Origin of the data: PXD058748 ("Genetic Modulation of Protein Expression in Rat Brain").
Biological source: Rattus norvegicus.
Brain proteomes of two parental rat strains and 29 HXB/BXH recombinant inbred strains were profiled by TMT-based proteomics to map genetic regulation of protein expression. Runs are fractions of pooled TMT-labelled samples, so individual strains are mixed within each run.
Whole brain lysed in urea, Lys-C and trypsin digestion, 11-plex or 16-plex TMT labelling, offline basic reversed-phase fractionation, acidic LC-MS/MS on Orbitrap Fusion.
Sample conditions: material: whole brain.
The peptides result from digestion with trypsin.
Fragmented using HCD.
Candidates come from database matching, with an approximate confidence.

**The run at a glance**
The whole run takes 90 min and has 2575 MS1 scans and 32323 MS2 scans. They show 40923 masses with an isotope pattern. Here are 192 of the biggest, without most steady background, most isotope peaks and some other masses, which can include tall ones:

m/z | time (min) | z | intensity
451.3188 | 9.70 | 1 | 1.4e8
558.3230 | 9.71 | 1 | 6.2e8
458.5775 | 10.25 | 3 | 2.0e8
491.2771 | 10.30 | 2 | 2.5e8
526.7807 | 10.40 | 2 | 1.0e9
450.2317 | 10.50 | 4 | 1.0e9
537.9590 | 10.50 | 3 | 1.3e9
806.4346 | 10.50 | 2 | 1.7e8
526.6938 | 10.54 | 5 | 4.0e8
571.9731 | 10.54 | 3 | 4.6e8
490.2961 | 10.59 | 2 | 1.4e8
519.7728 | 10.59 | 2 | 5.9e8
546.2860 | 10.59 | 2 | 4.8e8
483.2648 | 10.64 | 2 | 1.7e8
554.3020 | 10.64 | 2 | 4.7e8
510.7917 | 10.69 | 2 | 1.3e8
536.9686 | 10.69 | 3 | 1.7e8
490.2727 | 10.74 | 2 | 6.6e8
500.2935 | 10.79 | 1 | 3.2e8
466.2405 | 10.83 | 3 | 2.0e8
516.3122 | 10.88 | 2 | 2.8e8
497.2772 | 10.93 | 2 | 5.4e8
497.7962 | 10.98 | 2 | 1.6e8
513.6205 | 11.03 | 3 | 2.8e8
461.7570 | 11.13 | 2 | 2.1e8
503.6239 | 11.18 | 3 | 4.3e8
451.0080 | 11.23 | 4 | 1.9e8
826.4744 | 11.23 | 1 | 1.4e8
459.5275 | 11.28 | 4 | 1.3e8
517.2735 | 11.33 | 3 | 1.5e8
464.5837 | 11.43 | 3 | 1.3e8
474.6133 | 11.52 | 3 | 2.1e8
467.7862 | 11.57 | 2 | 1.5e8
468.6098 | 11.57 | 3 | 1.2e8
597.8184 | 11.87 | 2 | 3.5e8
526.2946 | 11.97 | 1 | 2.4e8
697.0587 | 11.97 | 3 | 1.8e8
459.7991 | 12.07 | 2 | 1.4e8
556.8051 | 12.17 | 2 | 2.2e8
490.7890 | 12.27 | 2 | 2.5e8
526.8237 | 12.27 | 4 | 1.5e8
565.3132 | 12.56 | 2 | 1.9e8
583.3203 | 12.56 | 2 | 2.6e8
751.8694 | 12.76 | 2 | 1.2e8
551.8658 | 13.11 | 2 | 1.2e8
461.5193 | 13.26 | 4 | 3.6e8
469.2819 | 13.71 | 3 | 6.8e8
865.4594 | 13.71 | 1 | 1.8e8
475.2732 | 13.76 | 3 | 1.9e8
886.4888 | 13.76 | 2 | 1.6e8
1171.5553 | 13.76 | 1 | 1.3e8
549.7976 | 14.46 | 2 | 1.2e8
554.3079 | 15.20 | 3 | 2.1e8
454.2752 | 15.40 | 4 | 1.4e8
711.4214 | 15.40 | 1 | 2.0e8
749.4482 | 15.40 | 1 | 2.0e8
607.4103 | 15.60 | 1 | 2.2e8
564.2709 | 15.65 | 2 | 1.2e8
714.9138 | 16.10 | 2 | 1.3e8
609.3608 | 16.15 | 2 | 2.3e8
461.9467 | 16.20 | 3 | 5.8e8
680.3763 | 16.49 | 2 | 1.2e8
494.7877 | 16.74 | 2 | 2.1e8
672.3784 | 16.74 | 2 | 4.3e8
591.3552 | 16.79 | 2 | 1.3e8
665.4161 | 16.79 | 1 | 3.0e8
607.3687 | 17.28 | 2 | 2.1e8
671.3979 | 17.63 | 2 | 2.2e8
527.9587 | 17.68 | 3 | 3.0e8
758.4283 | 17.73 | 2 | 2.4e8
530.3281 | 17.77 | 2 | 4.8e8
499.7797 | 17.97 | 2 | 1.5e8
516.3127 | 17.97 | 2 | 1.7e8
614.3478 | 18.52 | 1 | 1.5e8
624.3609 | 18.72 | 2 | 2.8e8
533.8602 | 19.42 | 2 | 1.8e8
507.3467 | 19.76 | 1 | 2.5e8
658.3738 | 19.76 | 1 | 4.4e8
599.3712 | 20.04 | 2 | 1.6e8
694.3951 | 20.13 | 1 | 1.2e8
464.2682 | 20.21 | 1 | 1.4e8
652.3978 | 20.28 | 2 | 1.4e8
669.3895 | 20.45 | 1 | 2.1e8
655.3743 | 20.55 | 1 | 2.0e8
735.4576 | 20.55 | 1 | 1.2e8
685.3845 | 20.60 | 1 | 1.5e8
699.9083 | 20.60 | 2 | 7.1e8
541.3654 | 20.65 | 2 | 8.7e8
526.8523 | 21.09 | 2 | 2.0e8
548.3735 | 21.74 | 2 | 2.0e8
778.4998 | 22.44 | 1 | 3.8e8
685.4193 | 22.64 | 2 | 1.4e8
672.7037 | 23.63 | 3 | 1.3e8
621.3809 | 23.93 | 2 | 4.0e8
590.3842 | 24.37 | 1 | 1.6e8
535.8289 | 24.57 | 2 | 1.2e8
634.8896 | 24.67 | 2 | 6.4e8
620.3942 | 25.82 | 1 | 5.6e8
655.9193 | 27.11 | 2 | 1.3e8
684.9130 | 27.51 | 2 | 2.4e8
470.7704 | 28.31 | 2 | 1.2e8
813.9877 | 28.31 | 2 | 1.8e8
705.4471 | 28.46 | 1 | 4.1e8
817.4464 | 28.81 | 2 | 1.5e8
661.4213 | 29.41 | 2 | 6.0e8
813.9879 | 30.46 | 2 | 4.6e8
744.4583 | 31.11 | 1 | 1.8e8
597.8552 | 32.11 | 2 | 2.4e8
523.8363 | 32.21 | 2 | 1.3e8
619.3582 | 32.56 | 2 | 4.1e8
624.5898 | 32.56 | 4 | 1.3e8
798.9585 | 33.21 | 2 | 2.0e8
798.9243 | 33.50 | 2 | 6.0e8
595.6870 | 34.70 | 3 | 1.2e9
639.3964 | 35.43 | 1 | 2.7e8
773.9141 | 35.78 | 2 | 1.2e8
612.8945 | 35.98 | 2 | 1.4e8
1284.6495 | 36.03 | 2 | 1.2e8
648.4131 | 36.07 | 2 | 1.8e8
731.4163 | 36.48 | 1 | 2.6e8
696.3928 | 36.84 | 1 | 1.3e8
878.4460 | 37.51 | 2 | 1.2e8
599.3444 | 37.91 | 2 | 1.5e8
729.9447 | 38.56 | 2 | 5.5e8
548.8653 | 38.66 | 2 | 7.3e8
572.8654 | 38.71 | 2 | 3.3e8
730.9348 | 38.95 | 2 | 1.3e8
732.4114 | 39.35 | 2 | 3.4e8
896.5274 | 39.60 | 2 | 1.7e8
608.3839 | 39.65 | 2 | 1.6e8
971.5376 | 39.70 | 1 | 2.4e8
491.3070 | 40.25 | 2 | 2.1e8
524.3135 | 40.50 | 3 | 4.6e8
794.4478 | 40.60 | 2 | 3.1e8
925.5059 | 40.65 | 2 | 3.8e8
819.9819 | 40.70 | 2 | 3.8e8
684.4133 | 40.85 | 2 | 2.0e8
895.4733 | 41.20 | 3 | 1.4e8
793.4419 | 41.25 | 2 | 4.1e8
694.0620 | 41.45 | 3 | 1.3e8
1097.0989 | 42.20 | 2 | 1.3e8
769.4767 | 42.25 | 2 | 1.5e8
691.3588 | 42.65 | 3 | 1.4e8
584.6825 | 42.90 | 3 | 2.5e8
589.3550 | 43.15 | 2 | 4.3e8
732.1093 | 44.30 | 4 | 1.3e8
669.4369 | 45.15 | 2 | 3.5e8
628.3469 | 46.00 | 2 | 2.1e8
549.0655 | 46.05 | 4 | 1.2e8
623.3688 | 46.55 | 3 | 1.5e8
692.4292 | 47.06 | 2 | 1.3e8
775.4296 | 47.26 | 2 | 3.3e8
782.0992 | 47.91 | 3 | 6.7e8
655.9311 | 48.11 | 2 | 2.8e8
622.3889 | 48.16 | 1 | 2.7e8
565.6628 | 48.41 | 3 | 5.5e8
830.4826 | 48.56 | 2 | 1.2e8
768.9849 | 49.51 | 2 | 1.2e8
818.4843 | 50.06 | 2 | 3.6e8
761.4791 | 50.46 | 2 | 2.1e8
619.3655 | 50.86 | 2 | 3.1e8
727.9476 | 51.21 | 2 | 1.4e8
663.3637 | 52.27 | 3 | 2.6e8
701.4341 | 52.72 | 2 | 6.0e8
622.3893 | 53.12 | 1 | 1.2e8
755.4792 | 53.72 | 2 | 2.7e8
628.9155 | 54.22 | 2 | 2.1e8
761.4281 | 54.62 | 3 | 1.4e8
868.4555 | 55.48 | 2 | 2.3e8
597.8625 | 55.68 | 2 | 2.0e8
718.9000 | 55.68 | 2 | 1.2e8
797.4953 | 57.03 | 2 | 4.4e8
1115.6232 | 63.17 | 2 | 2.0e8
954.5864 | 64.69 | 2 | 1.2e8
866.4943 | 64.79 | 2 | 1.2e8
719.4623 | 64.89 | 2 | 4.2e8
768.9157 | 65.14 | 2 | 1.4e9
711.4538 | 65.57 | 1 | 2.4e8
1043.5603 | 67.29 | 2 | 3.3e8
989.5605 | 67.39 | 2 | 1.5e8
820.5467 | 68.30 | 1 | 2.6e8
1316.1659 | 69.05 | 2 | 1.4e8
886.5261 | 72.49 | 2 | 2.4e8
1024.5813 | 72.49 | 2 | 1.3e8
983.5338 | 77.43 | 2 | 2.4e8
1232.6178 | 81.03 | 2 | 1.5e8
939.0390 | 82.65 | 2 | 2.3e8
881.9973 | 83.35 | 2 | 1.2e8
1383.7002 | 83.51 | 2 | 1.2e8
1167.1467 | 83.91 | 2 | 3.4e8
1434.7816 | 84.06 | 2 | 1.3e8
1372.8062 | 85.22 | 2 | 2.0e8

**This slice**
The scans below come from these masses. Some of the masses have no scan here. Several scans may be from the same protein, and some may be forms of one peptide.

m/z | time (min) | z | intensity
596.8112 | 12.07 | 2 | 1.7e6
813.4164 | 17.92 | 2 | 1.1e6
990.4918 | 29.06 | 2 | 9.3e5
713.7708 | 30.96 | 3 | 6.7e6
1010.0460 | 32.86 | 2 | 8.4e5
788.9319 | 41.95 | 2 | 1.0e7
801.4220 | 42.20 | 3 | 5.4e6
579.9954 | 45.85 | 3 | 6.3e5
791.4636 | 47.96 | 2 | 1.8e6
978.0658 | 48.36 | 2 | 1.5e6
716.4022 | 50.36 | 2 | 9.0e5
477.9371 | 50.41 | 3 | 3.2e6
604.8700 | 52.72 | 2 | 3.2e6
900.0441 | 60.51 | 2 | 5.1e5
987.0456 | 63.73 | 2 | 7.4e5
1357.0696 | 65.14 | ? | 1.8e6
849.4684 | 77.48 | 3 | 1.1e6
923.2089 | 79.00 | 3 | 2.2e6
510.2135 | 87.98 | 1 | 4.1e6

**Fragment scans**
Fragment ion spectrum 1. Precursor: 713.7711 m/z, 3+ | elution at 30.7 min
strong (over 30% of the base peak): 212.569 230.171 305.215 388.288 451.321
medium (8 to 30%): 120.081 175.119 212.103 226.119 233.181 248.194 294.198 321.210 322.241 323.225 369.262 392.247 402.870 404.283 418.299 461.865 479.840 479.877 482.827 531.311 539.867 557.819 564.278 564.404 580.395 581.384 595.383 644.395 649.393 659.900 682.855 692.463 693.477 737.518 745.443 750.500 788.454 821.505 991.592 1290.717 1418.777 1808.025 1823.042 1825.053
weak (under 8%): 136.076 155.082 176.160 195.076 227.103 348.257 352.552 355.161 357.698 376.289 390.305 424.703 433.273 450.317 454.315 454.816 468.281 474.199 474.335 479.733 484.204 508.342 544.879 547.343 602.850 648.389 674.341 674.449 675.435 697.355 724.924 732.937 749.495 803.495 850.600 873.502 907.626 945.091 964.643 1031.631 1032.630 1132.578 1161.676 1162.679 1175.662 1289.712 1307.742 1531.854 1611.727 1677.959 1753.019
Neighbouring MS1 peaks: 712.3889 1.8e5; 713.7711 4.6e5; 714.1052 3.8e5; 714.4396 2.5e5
Top candidate: (tmtpro)-K(tmtpro)LGGPQEEQIK(tmtpro) - very high, 99%
From: Transaldolase (Taldo1, Q9EQS0)
Marked peaks: 212.103 -> int. GGP, 305.215 -> whole tag, 355.161 -> int. PQE, 369.262 -> b1++, 451.321 -> y1+, 454.315 -> b3++, 482.827 -> b4++, 484.204 -> int. PQEE, 564.404 -> y2+, 595.383 -> b6++, 659.900 -> b7++, 674.449 -> y3-H2O+, 675.435 -> y3-NH3+, 692.463 -> y3+, 737.518 -> b1+, 788.454 -> b9++, 803.495 -> y4-H2O+, 821.505 -> y4+, 850.600 -> b2+, 907.626 -> b3+, 964.643 -> b4+, 1175.662 -> y7+, 1289.712 -> y9+

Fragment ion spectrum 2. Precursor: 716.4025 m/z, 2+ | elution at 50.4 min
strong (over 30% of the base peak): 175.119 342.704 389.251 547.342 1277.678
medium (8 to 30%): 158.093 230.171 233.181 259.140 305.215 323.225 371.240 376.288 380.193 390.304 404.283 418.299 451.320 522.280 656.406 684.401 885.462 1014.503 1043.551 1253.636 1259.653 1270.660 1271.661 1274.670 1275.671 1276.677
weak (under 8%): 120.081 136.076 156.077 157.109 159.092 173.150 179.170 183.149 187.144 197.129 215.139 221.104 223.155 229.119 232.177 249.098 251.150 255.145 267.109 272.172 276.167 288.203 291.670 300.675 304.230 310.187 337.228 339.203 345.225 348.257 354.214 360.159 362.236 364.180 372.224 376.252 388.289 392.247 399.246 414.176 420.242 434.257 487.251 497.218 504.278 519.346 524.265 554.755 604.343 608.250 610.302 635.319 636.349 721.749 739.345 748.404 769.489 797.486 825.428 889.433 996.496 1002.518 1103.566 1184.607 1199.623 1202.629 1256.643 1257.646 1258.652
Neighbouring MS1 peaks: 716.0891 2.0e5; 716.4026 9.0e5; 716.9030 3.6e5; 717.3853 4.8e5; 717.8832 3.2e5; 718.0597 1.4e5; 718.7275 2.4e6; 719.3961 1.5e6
Top candidate: (tmtpro)-LEHIMDLTR - very high, 99%
From: Cytoplasmic dynein 1 heavy chain 1 (Dync1h1, P38650)
Marked peaks: 157.109 -> y1-H2O+, 158.093 -> y1-NH3+, 175.119 -> y1+, 187.144 -> int. LT-CO, 197.129 -> int. LT-H2O, 215.139 -> int. LT, 223.155 -> int. HI-CO, 229.119 -> int. DL, 249.098 -> int. EH-H2O, 251.150 -> int. HI, 259.140 -> y2-NH3+, 267.109 -> int. EH, 276.167 -> y2+, 305.215 -> whole tag, 360.159 -> int. IMD, 371.240 -> y3-H2O+, 372.224 -> y3-NH3+, 380.193 -> int. EHI, 389.251 -> y3+, 390.304 -> a1+, 399.246 -> b4++, 418.299 -> b1+, 487.251 -> y4-NH3+, 497.218 -> int. HIMD, 504.278 -> y4+, 519.346 -> a2+, 522.280 -> b6++, 547.342 -> b2+, 635.319 -> y5+, 656.406 -> a3+, 684.401 -> b3+, 748.404 -> y6+, 769.489 -> a4+, 797.486 -> b4+, 885.462 -> y7+, 996.496 -> y8-H2O+, 1014.503 -> y8+, 1043.551 -> b6+

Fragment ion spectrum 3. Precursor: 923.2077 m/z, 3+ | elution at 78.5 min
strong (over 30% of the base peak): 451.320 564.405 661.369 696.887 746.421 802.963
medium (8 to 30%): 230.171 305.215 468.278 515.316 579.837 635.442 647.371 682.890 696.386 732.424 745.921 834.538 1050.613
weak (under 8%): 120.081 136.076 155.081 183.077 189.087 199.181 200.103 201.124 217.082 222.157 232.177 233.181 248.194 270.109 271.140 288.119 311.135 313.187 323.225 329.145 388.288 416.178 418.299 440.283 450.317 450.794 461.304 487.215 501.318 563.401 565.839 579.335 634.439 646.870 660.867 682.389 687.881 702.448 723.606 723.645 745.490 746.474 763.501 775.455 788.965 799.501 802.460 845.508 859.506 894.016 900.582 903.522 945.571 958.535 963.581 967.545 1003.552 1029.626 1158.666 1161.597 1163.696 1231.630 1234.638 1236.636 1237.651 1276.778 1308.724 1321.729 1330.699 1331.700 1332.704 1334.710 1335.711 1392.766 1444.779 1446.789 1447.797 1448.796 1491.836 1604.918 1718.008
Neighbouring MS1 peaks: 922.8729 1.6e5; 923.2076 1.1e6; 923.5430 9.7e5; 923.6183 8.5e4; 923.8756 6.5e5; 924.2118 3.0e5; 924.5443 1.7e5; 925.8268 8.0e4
Top candidate: (tmtpro)-YK(tmtpro)EEYAVLISEAQAIK(tmtpro) - very high, 99%
From: Cytoplasmic dynein 1 heavy chain 1 (Dync1h1, P38650)
Marked peaks: 136.076 -> imm Y, 189.087 -> int. SE-CO, 200.103 -> int. AQ, 201.124 -> int. IS, 217.082 -> int. SE, 270.109 -> int. SEA-H2O, 271.140 -> int. AQA, 288.119 -> int. SEA, 305.215 -> whole tag, 311.135 -> int. EAQ-H2O, 313.187 -> int. QAI, 329.145 -> int. EAQ, 416.178 -> int. SEAQ, 440.283 -> a1+, 450.794 -> b2++, 451.320 -> y1+, 468.278 -> b1+, 515.316 -> b3++, 564.405 -> y2+, 579.837 -> b4++, 635.442 -> y3+, 661.369 -> b5++, 687.881 -> b6-H2O++, 696.887 -> b6++, 745.490 -> y4-H2O+, 746.421 -> b7++, 746.474 -> y4-NH3+, 763.501 -> y4+, 802.963 -> b8++, 834.538 -> y5+, 859.506 -> b9++, 894.016 -> b10-H2O++, 900.582 -> b2+, 945.571 -> y6-H2O+, 958.535 -> b11-H2O++, 963.581 -> y6+, 967.545 -> b11++, 1029.626 -> b3+, 1050.613 -> y7+, 1158.666 -> b4+, 1163.696 -> y8+, 1276.778 -> y9+, 1321.729 -> b5+, 1392.766 -> b6+, 1491.836 -> b7+, 1604.918 -> b8+, 1718.008 -> b9+

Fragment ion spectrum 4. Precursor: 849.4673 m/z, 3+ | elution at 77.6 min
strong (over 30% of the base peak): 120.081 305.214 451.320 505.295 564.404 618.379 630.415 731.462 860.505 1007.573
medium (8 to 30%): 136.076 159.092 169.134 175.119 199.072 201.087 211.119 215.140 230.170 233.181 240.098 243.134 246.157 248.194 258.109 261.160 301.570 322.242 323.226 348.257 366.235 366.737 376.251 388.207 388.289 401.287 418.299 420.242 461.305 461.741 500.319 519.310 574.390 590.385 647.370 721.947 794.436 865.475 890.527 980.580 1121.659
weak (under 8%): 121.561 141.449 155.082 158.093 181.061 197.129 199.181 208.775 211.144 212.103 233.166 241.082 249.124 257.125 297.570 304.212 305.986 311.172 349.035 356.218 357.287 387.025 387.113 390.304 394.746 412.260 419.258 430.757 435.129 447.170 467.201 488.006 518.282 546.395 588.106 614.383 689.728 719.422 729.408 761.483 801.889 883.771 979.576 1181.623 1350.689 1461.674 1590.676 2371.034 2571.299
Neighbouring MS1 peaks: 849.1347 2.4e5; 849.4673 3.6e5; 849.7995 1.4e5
Top candidate: (tmtpro)-AELLEFLESQQENM(ox)IK(tmtpro) - high, 90%
From: DnaJ heat shock protein family (Hsp40) member C13 (Dnajc13, A0A8I6AFJ7)
Marked peaks: 120.081 -> imm F, 305.214 -> whole tag, 348.257 -> a1+, 356.218 -> int. ELL, 376.251 -> b1+, 451.320 -> y1+, 505.295 -> b2+, 546.395 -> y2-H2O+, 564.404 -> y2+, 590.385 -> a3+, 618.379 -> b3+, 731.462 -> b4+, 761.483 -> y4-CH4SO+, 860.505 -> b5+, 890.527 -> y5-CH4SO+, 979.576 -> a6+, 980.580 -> a6+ 13C, 1007.573 -> b6+

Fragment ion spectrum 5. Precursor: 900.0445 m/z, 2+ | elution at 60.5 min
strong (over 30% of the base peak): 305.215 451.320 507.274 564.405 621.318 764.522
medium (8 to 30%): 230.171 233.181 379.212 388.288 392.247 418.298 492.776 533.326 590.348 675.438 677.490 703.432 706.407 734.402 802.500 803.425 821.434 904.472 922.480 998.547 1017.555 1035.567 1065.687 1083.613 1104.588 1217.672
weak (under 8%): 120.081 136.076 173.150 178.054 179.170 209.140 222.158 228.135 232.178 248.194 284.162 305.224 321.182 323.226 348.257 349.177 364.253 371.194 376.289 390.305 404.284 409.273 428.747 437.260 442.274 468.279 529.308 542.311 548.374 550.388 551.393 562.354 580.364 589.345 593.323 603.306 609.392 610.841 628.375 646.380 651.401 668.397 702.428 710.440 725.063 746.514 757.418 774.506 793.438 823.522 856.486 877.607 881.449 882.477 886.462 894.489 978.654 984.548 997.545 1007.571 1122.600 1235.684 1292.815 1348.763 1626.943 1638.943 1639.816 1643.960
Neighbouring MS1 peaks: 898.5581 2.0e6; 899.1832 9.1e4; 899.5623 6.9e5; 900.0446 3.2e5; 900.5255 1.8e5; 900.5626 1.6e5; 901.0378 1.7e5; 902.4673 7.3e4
Top candidate: (tmtpro)-SDNISTISILK(tmtpro) - very high, 99%
From: Bardet-Biedl syndrome 7 protein homolog (Bbs7, Q66H90)
Marked peaks: 228.135 -> int. NI, 305.215 -> whole tag, 364.253 -> a1+, 392.247 -> b1+, 451.320 -> y1+, 507.274 -> b2+, 564.405 -> y2+, 593.323 -> a3+, 603.306 -> b3-H2O+, 621.318 -> b3+, 677.490 -> y3+, 706.407 -> a4+, 734.402 -> b4+, 746.514 -> y4-H2O+, 764.522 -> y4+, 793.438 -> a5+, 803.425 -> b5-H2O+, 821.434 -> b5+, 877.607 -> y5+, 894.489 -> a6+, 904.472 -> b6-H2O+, 922.480 -> b6+, 978.654 -> y6+, 1007.571 -> a7+, 1017.555 -> b7-H2O+, 1035.567 -> b7+, 1065.687 -> y7+, 1104.588 -> b8-H2O+, 1122.600 -> b8+, 1217.672 -> b9-H2O+, 1235.684 -> b9+, 1292.815 -> y9+, 1348.763 -> b10+
Probable second peptide in the scan: (tmtpro)-LDGLVPSYAEK(tmtpro), charge 2, m/z 900.52; its peaks: 533.326 -> b2+, 580.364 -> y2+, 590.348 -> b3+, 651.401 -> y3+, 703.432 -> b4+, 802.500 -> b5+, 998.547 -> y6+

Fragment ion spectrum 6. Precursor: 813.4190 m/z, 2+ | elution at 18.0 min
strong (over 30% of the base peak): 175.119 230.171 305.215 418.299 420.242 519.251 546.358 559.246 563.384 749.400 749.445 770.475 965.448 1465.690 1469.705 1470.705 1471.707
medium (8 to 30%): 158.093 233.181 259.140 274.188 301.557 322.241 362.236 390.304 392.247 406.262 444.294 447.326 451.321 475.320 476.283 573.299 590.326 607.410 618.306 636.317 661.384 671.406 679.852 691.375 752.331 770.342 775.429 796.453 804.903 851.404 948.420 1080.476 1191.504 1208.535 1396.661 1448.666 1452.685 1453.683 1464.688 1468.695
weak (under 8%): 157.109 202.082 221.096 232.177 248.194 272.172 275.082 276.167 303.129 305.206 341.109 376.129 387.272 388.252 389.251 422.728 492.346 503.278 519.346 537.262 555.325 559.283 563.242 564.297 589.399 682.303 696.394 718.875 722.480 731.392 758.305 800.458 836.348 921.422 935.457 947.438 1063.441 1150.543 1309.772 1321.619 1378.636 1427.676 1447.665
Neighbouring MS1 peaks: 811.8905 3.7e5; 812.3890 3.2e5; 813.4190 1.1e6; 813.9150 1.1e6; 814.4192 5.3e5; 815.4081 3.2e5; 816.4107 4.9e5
Top candidate: (tmtpro)-LQDNC(cam)TNSITR - very high, 99%
From: Transmembrane protein 120A (Tmem120a, Q5HZE2)
Marked peaks: 157.109 -> y1-H2O+, 158.093 -> y1-NH3+, 175.119 -> y1+, 259.140 -> y2-NH3+, 276.167 -> y2+, 303.129 -> int. TNS, 305.215 -> whole tag, 376.129 -> int. NC(cam)T, 389.251 -> y3+, 390.304 -> a1+, 418.299 -> b1+, 476.283 -> y4+, 546.358 -> b2+, 573.299 -> y5-NH3+, 590.326 -> y5+, 661.384 -> b3+, 691.375 -> y6+, 775.429 -> b4+, 804.903 -> parent-NH3++, 851.404 -> y7+, 935.457 -> b5+, 947.438 -> y8-H2O+, 948.420 -> y8-NH3+, 965.448 -> y8+, 1063.441 -> y9-NH3+, 1080.476 -> y9+, 1150.543 -> b7+, 1191.504 -> y10-NH3+, 1208.535 -> y10+

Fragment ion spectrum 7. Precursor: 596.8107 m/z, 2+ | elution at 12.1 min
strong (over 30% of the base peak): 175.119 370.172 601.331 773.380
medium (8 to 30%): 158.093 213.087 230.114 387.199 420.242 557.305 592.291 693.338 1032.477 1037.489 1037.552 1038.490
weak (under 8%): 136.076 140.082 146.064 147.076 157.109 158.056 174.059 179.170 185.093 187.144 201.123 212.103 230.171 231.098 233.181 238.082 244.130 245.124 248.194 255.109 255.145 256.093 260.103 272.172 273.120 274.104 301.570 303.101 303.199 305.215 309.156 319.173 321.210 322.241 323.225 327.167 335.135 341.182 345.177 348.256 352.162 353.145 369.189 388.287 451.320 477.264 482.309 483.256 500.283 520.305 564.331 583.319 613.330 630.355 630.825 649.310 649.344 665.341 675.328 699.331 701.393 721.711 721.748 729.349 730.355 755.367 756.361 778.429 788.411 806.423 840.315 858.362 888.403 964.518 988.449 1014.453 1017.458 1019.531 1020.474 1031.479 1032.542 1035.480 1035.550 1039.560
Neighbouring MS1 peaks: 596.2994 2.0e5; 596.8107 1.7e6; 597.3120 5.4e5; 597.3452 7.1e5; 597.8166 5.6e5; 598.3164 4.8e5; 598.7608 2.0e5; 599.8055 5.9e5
Top candidate: (tmtpro)-DGDTLPDR - very high, 99%
From: Voltage-dependent T-type calcium channel subunit alpha-1G (Cacna1g, O54898)
Marked peaks: 157.109 -> y1-H2O+, 158.093 -> y1-NH3+, 175.119 -> y1+, 185.093 -> int. PD-CO, 213.087 -> int. PD, 256.093 -> int. GDT-H2O, 273.120 -> y2-NH3+, 274.104 -> int. GDT, 305.215 -> whole tag, 369.189 -> y3-H2O+, 370.172 -> y3-NH3+, 387.199 -> y3+, 420.242 -> b1+, 477.264 -> b2+, 483.256 -> y4-NH3+, 500.283 -> y4+, 583.319 -> y5-H2O+, 592.291 -> b3+, 601.331 -> y5+, 665.341 -> a4+, 675.328 -> b4-H2O+, 693.338 -> b4+, 699.331 -> y6-NH3+, 755.367 -> y7-H2O+, 756.361 -> y7-NH3+, 773.380 -> y7+, 778.429 -> a5+, 788.411 -> b5-H2O+, 806.423 -> b5+

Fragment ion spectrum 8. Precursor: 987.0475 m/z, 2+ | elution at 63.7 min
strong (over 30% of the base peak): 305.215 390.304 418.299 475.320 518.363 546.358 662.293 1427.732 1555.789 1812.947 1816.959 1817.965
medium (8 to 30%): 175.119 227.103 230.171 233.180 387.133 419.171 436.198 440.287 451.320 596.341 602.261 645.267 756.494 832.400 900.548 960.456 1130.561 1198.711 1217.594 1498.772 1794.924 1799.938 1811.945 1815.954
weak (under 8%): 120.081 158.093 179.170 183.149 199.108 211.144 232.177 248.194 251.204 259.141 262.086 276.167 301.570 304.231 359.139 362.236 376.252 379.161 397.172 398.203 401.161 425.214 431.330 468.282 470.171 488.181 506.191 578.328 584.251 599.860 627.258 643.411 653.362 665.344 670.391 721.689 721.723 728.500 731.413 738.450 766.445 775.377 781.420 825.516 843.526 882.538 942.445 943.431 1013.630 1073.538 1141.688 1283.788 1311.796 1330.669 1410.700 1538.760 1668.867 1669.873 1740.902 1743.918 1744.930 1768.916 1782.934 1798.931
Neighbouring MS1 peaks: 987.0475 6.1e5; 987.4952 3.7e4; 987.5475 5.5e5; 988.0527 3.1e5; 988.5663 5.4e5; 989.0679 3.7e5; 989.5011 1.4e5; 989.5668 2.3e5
Top candidate: (tmtpro)-LGAPLSGLQGLPEC(cam)TR - very high, 99%
From: PDZ and LIM domain protein 4 (Pdlim4, P36202)
Marked peaks: 158.093 -> y1-NH3+, 175.119 -> y1+, 183.149 -> int. PL-CO, 199.108 -> int. PE-CO, 211.144 -> int. PL, 227.103 -> int. PE, 259.141 -> y2-NH3+, 262.086 -> int. C(cam)T, 276.167 -> y2+, 305.215 -> whole tag, 387.133 -> int. PEC(cam), 390.304 -> a1+, 418.299 -> b1+, 419.171 -> y3-NH3+, 436.198 -> y3+, 468.282 -> int. PLSGL, 475.320 -> b2+, 488.181 -> int. PEC(cam)T, 518.363 -> a3+, 546.358 -> b3+, 596.341 -> int. PLSGLQ, 643.411 -> b4+, 645.267 -> y5-NH3+, 662.293 -> y5+, 728.500 -> a5+, 756.494 -> b5+, 775.377 -> y6+, 825.516 -> b6-H2O+, 832.400 -> y7+, 843.526 -> b6+, 882.538 -> b7-H2O+, 900.548 -> b7+, 942.445 -> y8-H2O+, 943.431 -> y8-NH3+, 960.456 -> y8+, 1013.630 -> b8+, 1073.538 -> y9+, 1130.561 -> y10+, 1141.688 -> b9+, 1198.711 -> b10+, 1217.594 -> y11+, 1311.796 -> b11+, 1330.669 -> y12+, 1410.700 -> y13-NH3+, 1427.732 -> y13+, 1498.772 -> y14+, 1538.760 -> y15-NH3+, 1555.789 -> y15+

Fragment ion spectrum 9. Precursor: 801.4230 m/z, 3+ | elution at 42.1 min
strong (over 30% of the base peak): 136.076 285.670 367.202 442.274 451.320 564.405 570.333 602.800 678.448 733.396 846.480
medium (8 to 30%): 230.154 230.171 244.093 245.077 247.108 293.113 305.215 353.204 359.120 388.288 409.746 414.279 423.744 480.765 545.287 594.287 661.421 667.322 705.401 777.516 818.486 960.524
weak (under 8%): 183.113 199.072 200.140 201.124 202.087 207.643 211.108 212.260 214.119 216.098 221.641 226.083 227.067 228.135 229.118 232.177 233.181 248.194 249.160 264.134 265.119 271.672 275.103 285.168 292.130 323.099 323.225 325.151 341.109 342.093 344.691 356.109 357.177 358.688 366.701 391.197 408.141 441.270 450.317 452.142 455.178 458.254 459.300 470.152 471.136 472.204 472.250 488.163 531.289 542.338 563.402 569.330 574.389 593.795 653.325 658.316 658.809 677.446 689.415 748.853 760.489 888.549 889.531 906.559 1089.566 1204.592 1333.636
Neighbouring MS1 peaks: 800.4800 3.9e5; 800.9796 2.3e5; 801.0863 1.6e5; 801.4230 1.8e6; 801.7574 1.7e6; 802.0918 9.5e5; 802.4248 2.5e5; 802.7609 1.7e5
Top candidate: (tmtpro)-HQYINEDEYEVNLK(tmtpro) - very high, 99%
From: Ubiquitin carboxyl-terminal hydrolase 7 (Usp7, Q4VSI4)
Marked peaks: 136.076 -> imm Y, 200.140 -> int. IN-CO, 201.124 -> int. EV-CO, 211.108 -> int. EV-H2O, 214.119 -> int. VN, 216.098 -> int. NE-CO, 221.641 -> b1++, 226.083 -> int. NE-H2O, 227.067 -> int. ED-H2O, 228.135 -> int. IN, 229.118 -> int. EV, 244.093 -> int. NE, 245.077 -> int. ED, 264.134 -> int. QY-CO, 265.119 -> int. EY-CO, 275.103 -> int. EY-H2O, 285.670 -> b2++, 292.130 -> int. QY, 293.113 -> int. EY, 305.215 -> whole tag, 341.109 -> int. NED-H2O, 357.177 -> int. INE, 358.688 -> b3-NH3++, 359.120 -> int. NED, 367.202 -> b3++, 391.197 -> int. YIN, 408.141 -> int. DEY, 414.279 -> a1+, 423.744 -> b4++, 442.274 -> b1+, 451.320 -> y1+, 472.204 -> int. INED, 472.250 -> b5-NH3++, 480.765 -> b5++, 488.163 -> int. NEDE, 542.338 -> a2+, 545.287 -> b6++, 564.405 -> y2+, 570.333 -> b2+, 593.795 -> b7-H2O++, 594.287 -> b7-NH3++, 602.800 -> b7++, 658.316 -> b8-H2O++, 658.809 -> b8-NH3++, 661.421 -> y3-NH3+, 667.322 -> b8++, 678.448 -> y3+, 705.401 -> a3+, 733.396 -> b3+, 748.853 -> b9++, 760.489 -> y4-NH3+, 777.516 -> y4+, 818.486 -> a4+, 846.480 -> b4+, 888.549 -> y5-H2O+, 889.531 -> y5-NH3+, 906.559 -> y5+, 960.524 -> b5+, 1089.566 -> b6+, 1204.592 -> b7+, 1333.636 -> b8+

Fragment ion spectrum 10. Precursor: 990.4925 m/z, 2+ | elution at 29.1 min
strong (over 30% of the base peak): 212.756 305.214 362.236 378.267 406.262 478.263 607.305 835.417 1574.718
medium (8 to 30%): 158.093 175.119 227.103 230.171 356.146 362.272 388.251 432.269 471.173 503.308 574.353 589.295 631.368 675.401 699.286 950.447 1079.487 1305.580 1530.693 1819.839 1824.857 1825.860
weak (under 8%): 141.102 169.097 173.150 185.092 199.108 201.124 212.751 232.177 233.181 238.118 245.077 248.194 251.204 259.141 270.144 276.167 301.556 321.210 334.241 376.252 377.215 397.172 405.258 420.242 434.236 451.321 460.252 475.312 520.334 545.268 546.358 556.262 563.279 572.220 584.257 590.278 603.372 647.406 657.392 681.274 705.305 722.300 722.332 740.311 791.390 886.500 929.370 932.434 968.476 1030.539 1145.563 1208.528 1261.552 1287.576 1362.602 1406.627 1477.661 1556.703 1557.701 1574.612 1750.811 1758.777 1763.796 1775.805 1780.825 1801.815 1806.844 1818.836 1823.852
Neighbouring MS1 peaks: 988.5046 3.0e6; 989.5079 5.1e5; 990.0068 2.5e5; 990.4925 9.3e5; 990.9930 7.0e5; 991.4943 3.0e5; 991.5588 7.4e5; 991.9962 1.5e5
Top candidate: (tmtpro)-TPATPEEDLDETTTR - very high, 99%
From: Janus kinase and microtubule-interacting protein 1 (Jakmip1, Q3SWS9)
Marked peaks: 141.102 -> int. PA-CO, 158.093 -> y1-NH3+, 169.097 -> int. PA, 175.119 -> y1+, 199.108 -> int. TP, 227.103 -> int. PE, 245.077 -> int. ED, 259.141 -> y2-NH3+, 270.144 -> int. PAT, 276.167 -> y2+, 305.214 -> whole tag, 356.146 -> int. PEE, 377.215 -> y3+, 378.267 -> a1+, 406.262 -> b1+, 460.252 -> y4-H2O+, 471.173 -> int. PEED, 478.263 -> y4+, 546.358 -> a3+, 574.353 -> b3+, 584.257 -> int. PEEDL, 589.295 -> y5-H2O+, 590.278 -> y5-NH3+, 607.305 -> y5+, 647.406 -> a4+, 657.392 -> b4-H2O+, 675.401 -> b4+, 699.286 -> int. PEEDLD, 705.305 -> y6-NH3+, 722.332 -> y6+, 835.417 -> y7+, 932.434 -> y8-H2O+, 950.447 -> y8+, 1030.539 -> b7+, 1079.487 -> y9+, 1145.563 -> b8+, 1208.528 -> y10+, 1287.576 -> y11-H2O+, 1305.580 -> y11+, 1406.627 -> y12+, 1477.661 -> y13+, 1556.703 -> y14-H2O+, 1557.701 -> y14-NH3+, 1574.718 -> y14+

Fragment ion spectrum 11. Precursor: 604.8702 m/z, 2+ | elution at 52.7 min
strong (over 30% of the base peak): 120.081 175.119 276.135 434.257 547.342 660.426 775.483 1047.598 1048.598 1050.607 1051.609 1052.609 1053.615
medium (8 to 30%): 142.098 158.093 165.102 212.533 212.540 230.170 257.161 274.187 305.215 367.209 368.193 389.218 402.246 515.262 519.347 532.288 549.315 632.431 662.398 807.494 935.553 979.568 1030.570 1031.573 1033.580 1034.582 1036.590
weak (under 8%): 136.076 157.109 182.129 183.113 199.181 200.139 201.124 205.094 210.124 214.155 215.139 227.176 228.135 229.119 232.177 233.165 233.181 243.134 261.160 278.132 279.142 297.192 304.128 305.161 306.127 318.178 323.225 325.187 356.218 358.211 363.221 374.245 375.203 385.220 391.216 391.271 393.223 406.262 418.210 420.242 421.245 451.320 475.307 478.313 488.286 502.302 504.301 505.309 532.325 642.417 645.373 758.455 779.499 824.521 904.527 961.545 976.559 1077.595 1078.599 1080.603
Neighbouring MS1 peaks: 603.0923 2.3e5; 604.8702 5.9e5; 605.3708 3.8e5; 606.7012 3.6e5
Top candidate: (tmtpro)-ELIFQVR - very high, 99%
From: GTP-binding protein Rit2 (Rit2, Q5BJQ5)
Marked peaks: 120.081 -> imm F, 157.109 -> y1-H2O+, 158.093 -> y1-NH3+, 175.119 -> y1+, 199.181 -> int. LI-CO, 200.139 -> int. QV-CO, 227.176 -> int. LI, 228.135 -> int. QV, 233.165 -> int. IF-CO, 257.161 -> y2-NH3+, 261.160 -> int. IF, 274.187 -> y2+, 276.135 -> int. FQ, 305.215 -> whole tag, 374.245 -> int. LIF, 375.203 -> int. FQV, 385.220 -> y3-NH3+, 389.218 -> int. IFQ, 402.246 -> y3+, 406.262 -> a1+, 434.257 -> b1+, 488.286 -> int. IFQV, 502.302 -> int. LIFQ, 519.347 -> a2+, 532.288 -> y4-NH3+, 547.342 -> b2+, 549.315 -> y4+, 632.431 -> a3+, 642.417 -> b3-H2O+, 645.373 -> y5-NH3+, 660.426 -> b3+, 662.398 -> y5+, 758.455 -> y6-NH3+, 775.483 -> y6+, 779.499 -> a4+, 807.494 -> b4+, 935.553 -> b5+

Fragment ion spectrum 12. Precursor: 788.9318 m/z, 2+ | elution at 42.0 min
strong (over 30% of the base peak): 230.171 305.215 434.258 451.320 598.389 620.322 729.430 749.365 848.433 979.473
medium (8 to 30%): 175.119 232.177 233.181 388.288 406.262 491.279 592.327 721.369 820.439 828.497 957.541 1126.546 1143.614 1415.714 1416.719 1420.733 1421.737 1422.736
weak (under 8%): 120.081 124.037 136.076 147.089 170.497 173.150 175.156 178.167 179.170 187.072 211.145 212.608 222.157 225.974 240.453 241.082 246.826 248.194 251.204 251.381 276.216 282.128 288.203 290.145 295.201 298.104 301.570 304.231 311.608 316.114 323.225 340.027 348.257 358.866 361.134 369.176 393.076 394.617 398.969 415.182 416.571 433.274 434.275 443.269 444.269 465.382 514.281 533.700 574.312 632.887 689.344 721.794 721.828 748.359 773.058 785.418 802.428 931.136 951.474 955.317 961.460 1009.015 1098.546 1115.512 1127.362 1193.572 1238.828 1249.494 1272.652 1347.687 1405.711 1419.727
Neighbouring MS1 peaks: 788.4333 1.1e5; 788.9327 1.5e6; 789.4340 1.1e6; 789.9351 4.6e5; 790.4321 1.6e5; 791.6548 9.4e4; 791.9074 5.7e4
Top candidate: (tmtpro)-EGEEVMFK(tmtpro) - very high, 99%
From: Cytoplasmic dynein 1 heavy chain 1 (Dync1h1, P38650)
Marked peaks: 120.081 -> imm F, 187.072 -> int. GE, 298.104 -> int. GEE-H2O, 305.215 -> whole tag, 316.114 -> int. GEE, 406.262 -> a1+, 415.182 -> int. GEEV, 434.258 -> b1+, 451.320 -> y1+, 491.279 -> b2+, 592.327 -> a3+, 598.389 -> y2+, 620.322 -> b3+, 721.369 -> a4+, 729.430 -> y3+, 749.365 -> b4+, 820.439 -> a5+, 828.497 -> y4+, 848.433 -> b5+, 951.474 -> a6+, 957.541 -> y5+, 961.460 -> b6-H2O+, 979.473 -> b6+, 1098.546 -> a7+, 1126.546 -> b7+, 1143.614 -> y7+

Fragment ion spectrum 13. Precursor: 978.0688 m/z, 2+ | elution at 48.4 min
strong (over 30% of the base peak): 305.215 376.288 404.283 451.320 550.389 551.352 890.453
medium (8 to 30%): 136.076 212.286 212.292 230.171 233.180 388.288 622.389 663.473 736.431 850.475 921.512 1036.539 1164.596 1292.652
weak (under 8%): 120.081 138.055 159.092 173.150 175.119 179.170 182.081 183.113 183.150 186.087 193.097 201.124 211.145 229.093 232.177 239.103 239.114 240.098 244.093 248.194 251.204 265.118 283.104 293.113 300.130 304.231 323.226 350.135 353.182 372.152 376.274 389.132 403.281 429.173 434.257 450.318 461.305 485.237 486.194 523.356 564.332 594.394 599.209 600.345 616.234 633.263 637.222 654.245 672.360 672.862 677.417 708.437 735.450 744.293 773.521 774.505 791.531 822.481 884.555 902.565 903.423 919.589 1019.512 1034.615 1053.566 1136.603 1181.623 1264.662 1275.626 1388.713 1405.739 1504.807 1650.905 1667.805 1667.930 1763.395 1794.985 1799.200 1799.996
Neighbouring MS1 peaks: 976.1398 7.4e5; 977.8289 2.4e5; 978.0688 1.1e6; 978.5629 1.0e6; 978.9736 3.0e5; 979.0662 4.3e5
Top candidate: (tmtpro)-VFANNADQQLVK(tmtpro) - very high, 99%
From: PCI domain-containing protein 2 (Pcid2, A0ABK0LYJ9)
Marked peaks: 120.081 -> imm F, 186.087 -> int. AN, 229.093 -> int. NN, 244.093 -> int. DQ, 300.130 -> int. ANN, 305.215 -> whole tag, 372.152 -> int. DQQ, 376.288 -> a1+, 404.283 -> b1+, 429.173 -> int. NADQ, 451.320 -> y1+, 485.237 -> int. DQQL, 523.356 -> a2+, 550.389 -> y2+, 551.352 -> b2+, 594.394 -> a3+, 622.389 -> b3+, 663.473 -> y3+, 708.437 -> a4+, 736.431 -> b4+, 773.521 -> y4-H2O+, 774.505 -> y4-NH3+, 791.531 -> y4+, 822.481 -> a5+, 850.475 -> b5+, 902.565 -> y5-NH3+, 919.589 -> y5+, 921.512 -> b6+, 1019.512 -> b7-NH3+, 1034.615 -> y6+, 1036.539 -> b7+, 1136.603 -> a8+, 1164.596 -> b8+, 1264.662 -> a9+, 1275.626 -> b9-NH3+, 1292.652 -> b9+, 1388.713 -> b10-NH3+, 1405.739 -> b10+, 1504.807 -> b11+

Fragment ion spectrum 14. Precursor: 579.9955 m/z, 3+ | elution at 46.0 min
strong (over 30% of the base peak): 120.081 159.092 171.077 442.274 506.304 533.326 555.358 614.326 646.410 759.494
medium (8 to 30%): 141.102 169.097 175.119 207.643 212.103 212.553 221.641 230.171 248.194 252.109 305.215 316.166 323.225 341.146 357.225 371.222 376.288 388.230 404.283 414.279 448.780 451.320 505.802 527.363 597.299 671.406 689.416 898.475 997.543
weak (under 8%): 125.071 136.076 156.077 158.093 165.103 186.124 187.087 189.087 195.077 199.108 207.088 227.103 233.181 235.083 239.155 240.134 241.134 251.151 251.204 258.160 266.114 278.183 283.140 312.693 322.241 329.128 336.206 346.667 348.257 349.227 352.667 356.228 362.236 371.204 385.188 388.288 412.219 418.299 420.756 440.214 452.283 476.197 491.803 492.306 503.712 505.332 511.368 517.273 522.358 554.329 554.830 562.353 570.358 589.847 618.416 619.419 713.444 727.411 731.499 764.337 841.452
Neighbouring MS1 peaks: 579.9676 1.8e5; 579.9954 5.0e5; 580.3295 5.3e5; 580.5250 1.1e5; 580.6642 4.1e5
Top candidate: (tmtpro)-HLWVGNLPENVR - very high, 99%
From: Spen family transcriptional repressor (Spen, A0ABK0LDP2)
Marked peaks: 158.093 -> y1-NH3+, 159.092 -> imm W, 175.119 -> y1+, 221.641 -> b1++, 278.183 -> b2++, 305.215 -> whole tag, 341.146 -> int. PEN, 371.204 -> y3-NH3+, 371.222 -> b3++, 388.230 -> y3+, 414.279 -> a1+, 420.756 -> b4++, 440.214 -> int. PENV, 442.274 -> b1+, 517.273 -> y4+, 527.363 -> a2+, 555.358 -> b2+, 597.299 -> y5-NH3+, 614.326 -> y5+, 713.444 -> a3+, 727.411 -> y6+, 841.452 -> y7+, 898.475 -> y8+, 997.543 -> y9+

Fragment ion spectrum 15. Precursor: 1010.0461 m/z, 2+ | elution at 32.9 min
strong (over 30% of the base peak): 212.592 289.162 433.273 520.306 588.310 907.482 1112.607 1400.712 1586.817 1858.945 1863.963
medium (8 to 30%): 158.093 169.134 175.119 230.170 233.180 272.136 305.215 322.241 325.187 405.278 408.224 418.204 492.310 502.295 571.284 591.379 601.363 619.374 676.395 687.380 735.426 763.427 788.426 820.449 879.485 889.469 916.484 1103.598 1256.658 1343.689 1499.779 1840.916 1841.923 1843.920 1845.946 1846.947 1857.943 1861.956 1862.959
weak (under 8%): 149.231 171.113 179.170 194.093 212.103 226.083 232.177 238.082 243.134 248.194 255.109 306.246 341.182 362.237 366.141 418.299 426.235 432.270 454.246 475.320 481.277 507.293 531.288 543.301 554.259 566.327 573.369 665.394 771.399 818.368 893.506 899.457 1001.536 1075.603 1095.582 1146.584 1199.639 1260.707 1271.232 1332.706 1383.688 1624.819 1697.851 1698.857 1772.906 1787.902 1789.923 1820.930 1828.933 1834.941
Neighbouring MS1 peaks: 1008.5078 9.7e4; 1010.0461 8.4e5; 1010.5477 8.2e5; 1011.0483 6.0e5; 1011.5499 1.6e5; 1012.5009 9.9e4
Top candidate: (tmtpro)-QSVGSGSPVQTVGLENR - very high, 99%
From: Adenomatous polyposis coli protein (Apc, P70478)
Marked peaks: 158.093 -> y1-NH3+, 171.113 -> int. GL, 175.119 -> y1+, 243.134 -> int. LE, 272.136 -> y2-NH3+, 289.162 -> y2+, 305.215 -> whole tag, 325.187 -> int. PVQ, 341.182 -> int. GSPV, 405.278 -> a1+, 418.204 -> y3+, 426.235 -> int. PVQT, 433.273 -> b1+, 492.310 -> a2+, 502.295 -> b2-H2O+, 520.306 -> b2+, 531.288 -> y4+, 571.284 -> y5-NH3+, 588.310 -> y5+, 591.379 -> a3+, 601.363 -> b3-H2O+, 619.374 -> b3+, 676.395 -> b4+, 687.380 -> y6+, 763.427 -> b5+, 771.399 -> y7-NH3+, 788.426 -> y7+, 820.449 -> b6+, 879.485 -> a7+, 889.469 -> b7-H2O+, 899.457 -> y8-NH3+, 907.482 -> b7+, 916.484 -> y8+, 1001.536 -> parent-NH3++, 1075.603 -> a9+, 1095.582 -> y10-NH3+, 1103.598 -> b9+, 1112.607 -> y10+, 1199.639 -> y11+, 1256.658 -> y12+, 1332.706 -> b11+, 1343.689 -> y13+, 1383.688 -> y14-NH3+, 1400.712 -> y14+, 1499.779 -> y15+, 1586.817 -> y16+

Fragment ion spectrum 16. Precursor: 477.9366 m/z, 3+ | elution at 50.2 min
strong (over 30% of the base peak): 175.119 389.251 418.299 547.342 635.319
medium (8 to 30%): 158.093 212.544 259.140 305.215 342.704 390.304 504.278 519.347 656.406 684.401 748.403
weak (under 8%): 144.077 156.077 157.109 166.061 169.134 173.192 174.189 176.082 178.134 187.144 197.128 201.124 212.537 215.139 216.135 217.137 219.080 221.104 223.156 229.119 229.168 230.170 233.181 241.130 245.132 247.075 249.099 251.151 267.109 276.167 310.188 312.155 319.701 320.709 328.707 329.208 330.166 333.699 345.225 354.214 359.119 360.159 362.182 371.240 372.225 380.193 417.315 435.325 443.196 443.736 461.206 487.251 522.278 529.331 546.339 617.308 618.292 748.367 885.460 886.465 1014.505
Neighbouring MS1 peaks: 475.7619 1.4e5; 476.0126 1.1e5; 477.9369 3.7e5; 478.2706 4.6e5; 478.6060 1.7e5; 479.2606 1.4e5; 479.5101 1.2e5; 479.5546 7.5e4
The same neutral mass as scan 2, in a different charge state and at about the same time. Recurring here: that scan's y1+, y2+, y3+, y4+, y5+, y6+, y7+ and y8+.
Top candidate: (tmtpro)-LEHIMDLTR - very high, 99%
From: Cytoplasmic dynein 1 heavy chain 1 (Dync1h1, P38650)
Marked peaks: 157.109 -> y1-H2O+, 158.093 -> y1-NH3+, 175.119 -> y1+, 187.144 -> int. LT-CO, 197.128 -> int. LT-H2O, 201.124 -> int. DL-CO, 215.139 -> int. LT, 217.137 -> int. IM-CO, 219.080 -> int. MD-CO, 223.156 -> int. HI-CO, 229.119 -> int. DL, 245.132 -> int. IM, 247.075 -> int. MD, 249.099 -> int. EH-H2O, 251.151 -> int. HI, 259.140 -> y2-NH3+, 267.109 -> int. EH, 276.167 -> y2+, 305.215 -> whole tag, 312.155 -> int. DLT-H2O, 330.166 -> int. DLT, 333.699 -> b3-H2O++, 342.704 -> b3++, 360.159 -> int. IMD, 362.182 -> int. EHI-H2O, 371.240 -> y3-H2O+, 372.225 -> y3-NH3+, 380.193 -> int. EHI, 389.251 -> y3+, 390.304 -> a1+, 418.299 -> b1+, 461.206 -> int. MDLT, 487.251 -> y4-NH3+, 504.278 -> y4+, 519.347 -> a2+, 522.278 -> b6++, 529.331 -> b2-H2O+, 547.342 -> b2+, 617.308 -> y5-H2O+, 618.292 -> y5-NH3+, 635.319 -> y5+, 656.406 -> a3+, 684.401 -> b3+, 748.403 -> y6+, 885.460 -> y7+, 886.465 -> y7+ 13C, 1014.505 -> y8+

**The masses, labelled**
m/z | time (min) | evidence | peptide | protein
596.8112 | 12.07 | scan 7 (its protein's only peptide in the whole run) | (tmtpro)-DGDTLPDR | Cacna1g (rests on one peptide)
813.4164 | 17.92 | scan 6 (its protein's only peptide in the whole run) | (tmtpro)-LQDNC(cam)TNSITR | Tmem120a (rests on one peptide)
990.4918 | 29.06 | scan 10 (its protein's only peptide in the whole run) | (tmtpro)-TPATPEEDLDETTTR | Jakmip1 (rests on one peptide)
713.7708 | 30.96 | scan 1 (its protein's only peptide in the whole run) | (tmtpro)-K(tmtpro)LGGPQEEQIK(tmtpro) | Taldo1 (rests on one peptide)
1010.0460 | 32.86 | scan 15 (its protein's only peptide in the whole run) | (tmtpro)-QSVGSGSPVQTVGLENR | Apc (rests on one peptide)
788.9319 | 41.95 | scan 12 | (tmtpro)-EGEEVMFK(tmtpro) | Dync1h1
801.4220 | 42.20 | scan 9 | (tmtpro)-HQYINEDEYEVNLK(tmtpro) | Usp7
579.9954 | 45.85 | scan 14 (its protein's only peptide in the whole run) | (tmtpro)-HLWVGNLPENVR | Spen (rests on one peptide)
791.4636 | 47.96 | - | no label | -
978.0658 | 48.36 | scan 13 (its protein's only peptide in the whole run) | (tmtpro)-VFANNADQQLVK(tmtpro) | Pcid2 (rests on one peptide)
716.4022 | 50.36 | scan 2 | (tmtpro)-LEHIMDLTR | Dync1h1
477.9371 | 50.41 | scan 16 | (tmtpro)-LEHIMDLTR | Dync1h1
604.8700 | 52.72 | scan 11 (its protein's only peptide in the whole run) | (tmtpro)-ELIFQVR | Rit2 (rests on one peptide)
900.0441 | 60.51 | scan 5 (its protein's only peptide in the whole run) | (tmtpro)-SDNISTISILK(tmtpro) | Bbs7 (rests on one peptide)
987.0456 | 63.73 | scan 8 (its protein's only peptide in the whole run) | (tmtpro)-LGAPLSGLQGLPEC(cam)TR | Pdlim4 (rests on one peptide)
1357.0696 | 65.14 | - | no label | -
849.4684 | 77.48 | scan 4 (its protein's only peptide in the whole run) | (tmtpro)-AELLEFLESQQENM(ox)IK(tmtpro) | Dnajc13 (rests on one peptide)
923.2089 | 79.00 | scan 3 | (tmtpro)-YK(tmtpro)EEYAVLISEAQAIK(tmtpro) | Dync1h1
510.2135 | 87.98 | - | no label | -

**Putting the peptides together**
- Scans 2, 3, 12 and 16: 3 peptides of Cytoplasmic dynein 1 heavy chain 1 (Dync1h1, P38650). These scans cover residues 1678-1685, 2441-2449 and 3445-3460 of its 4644 residues.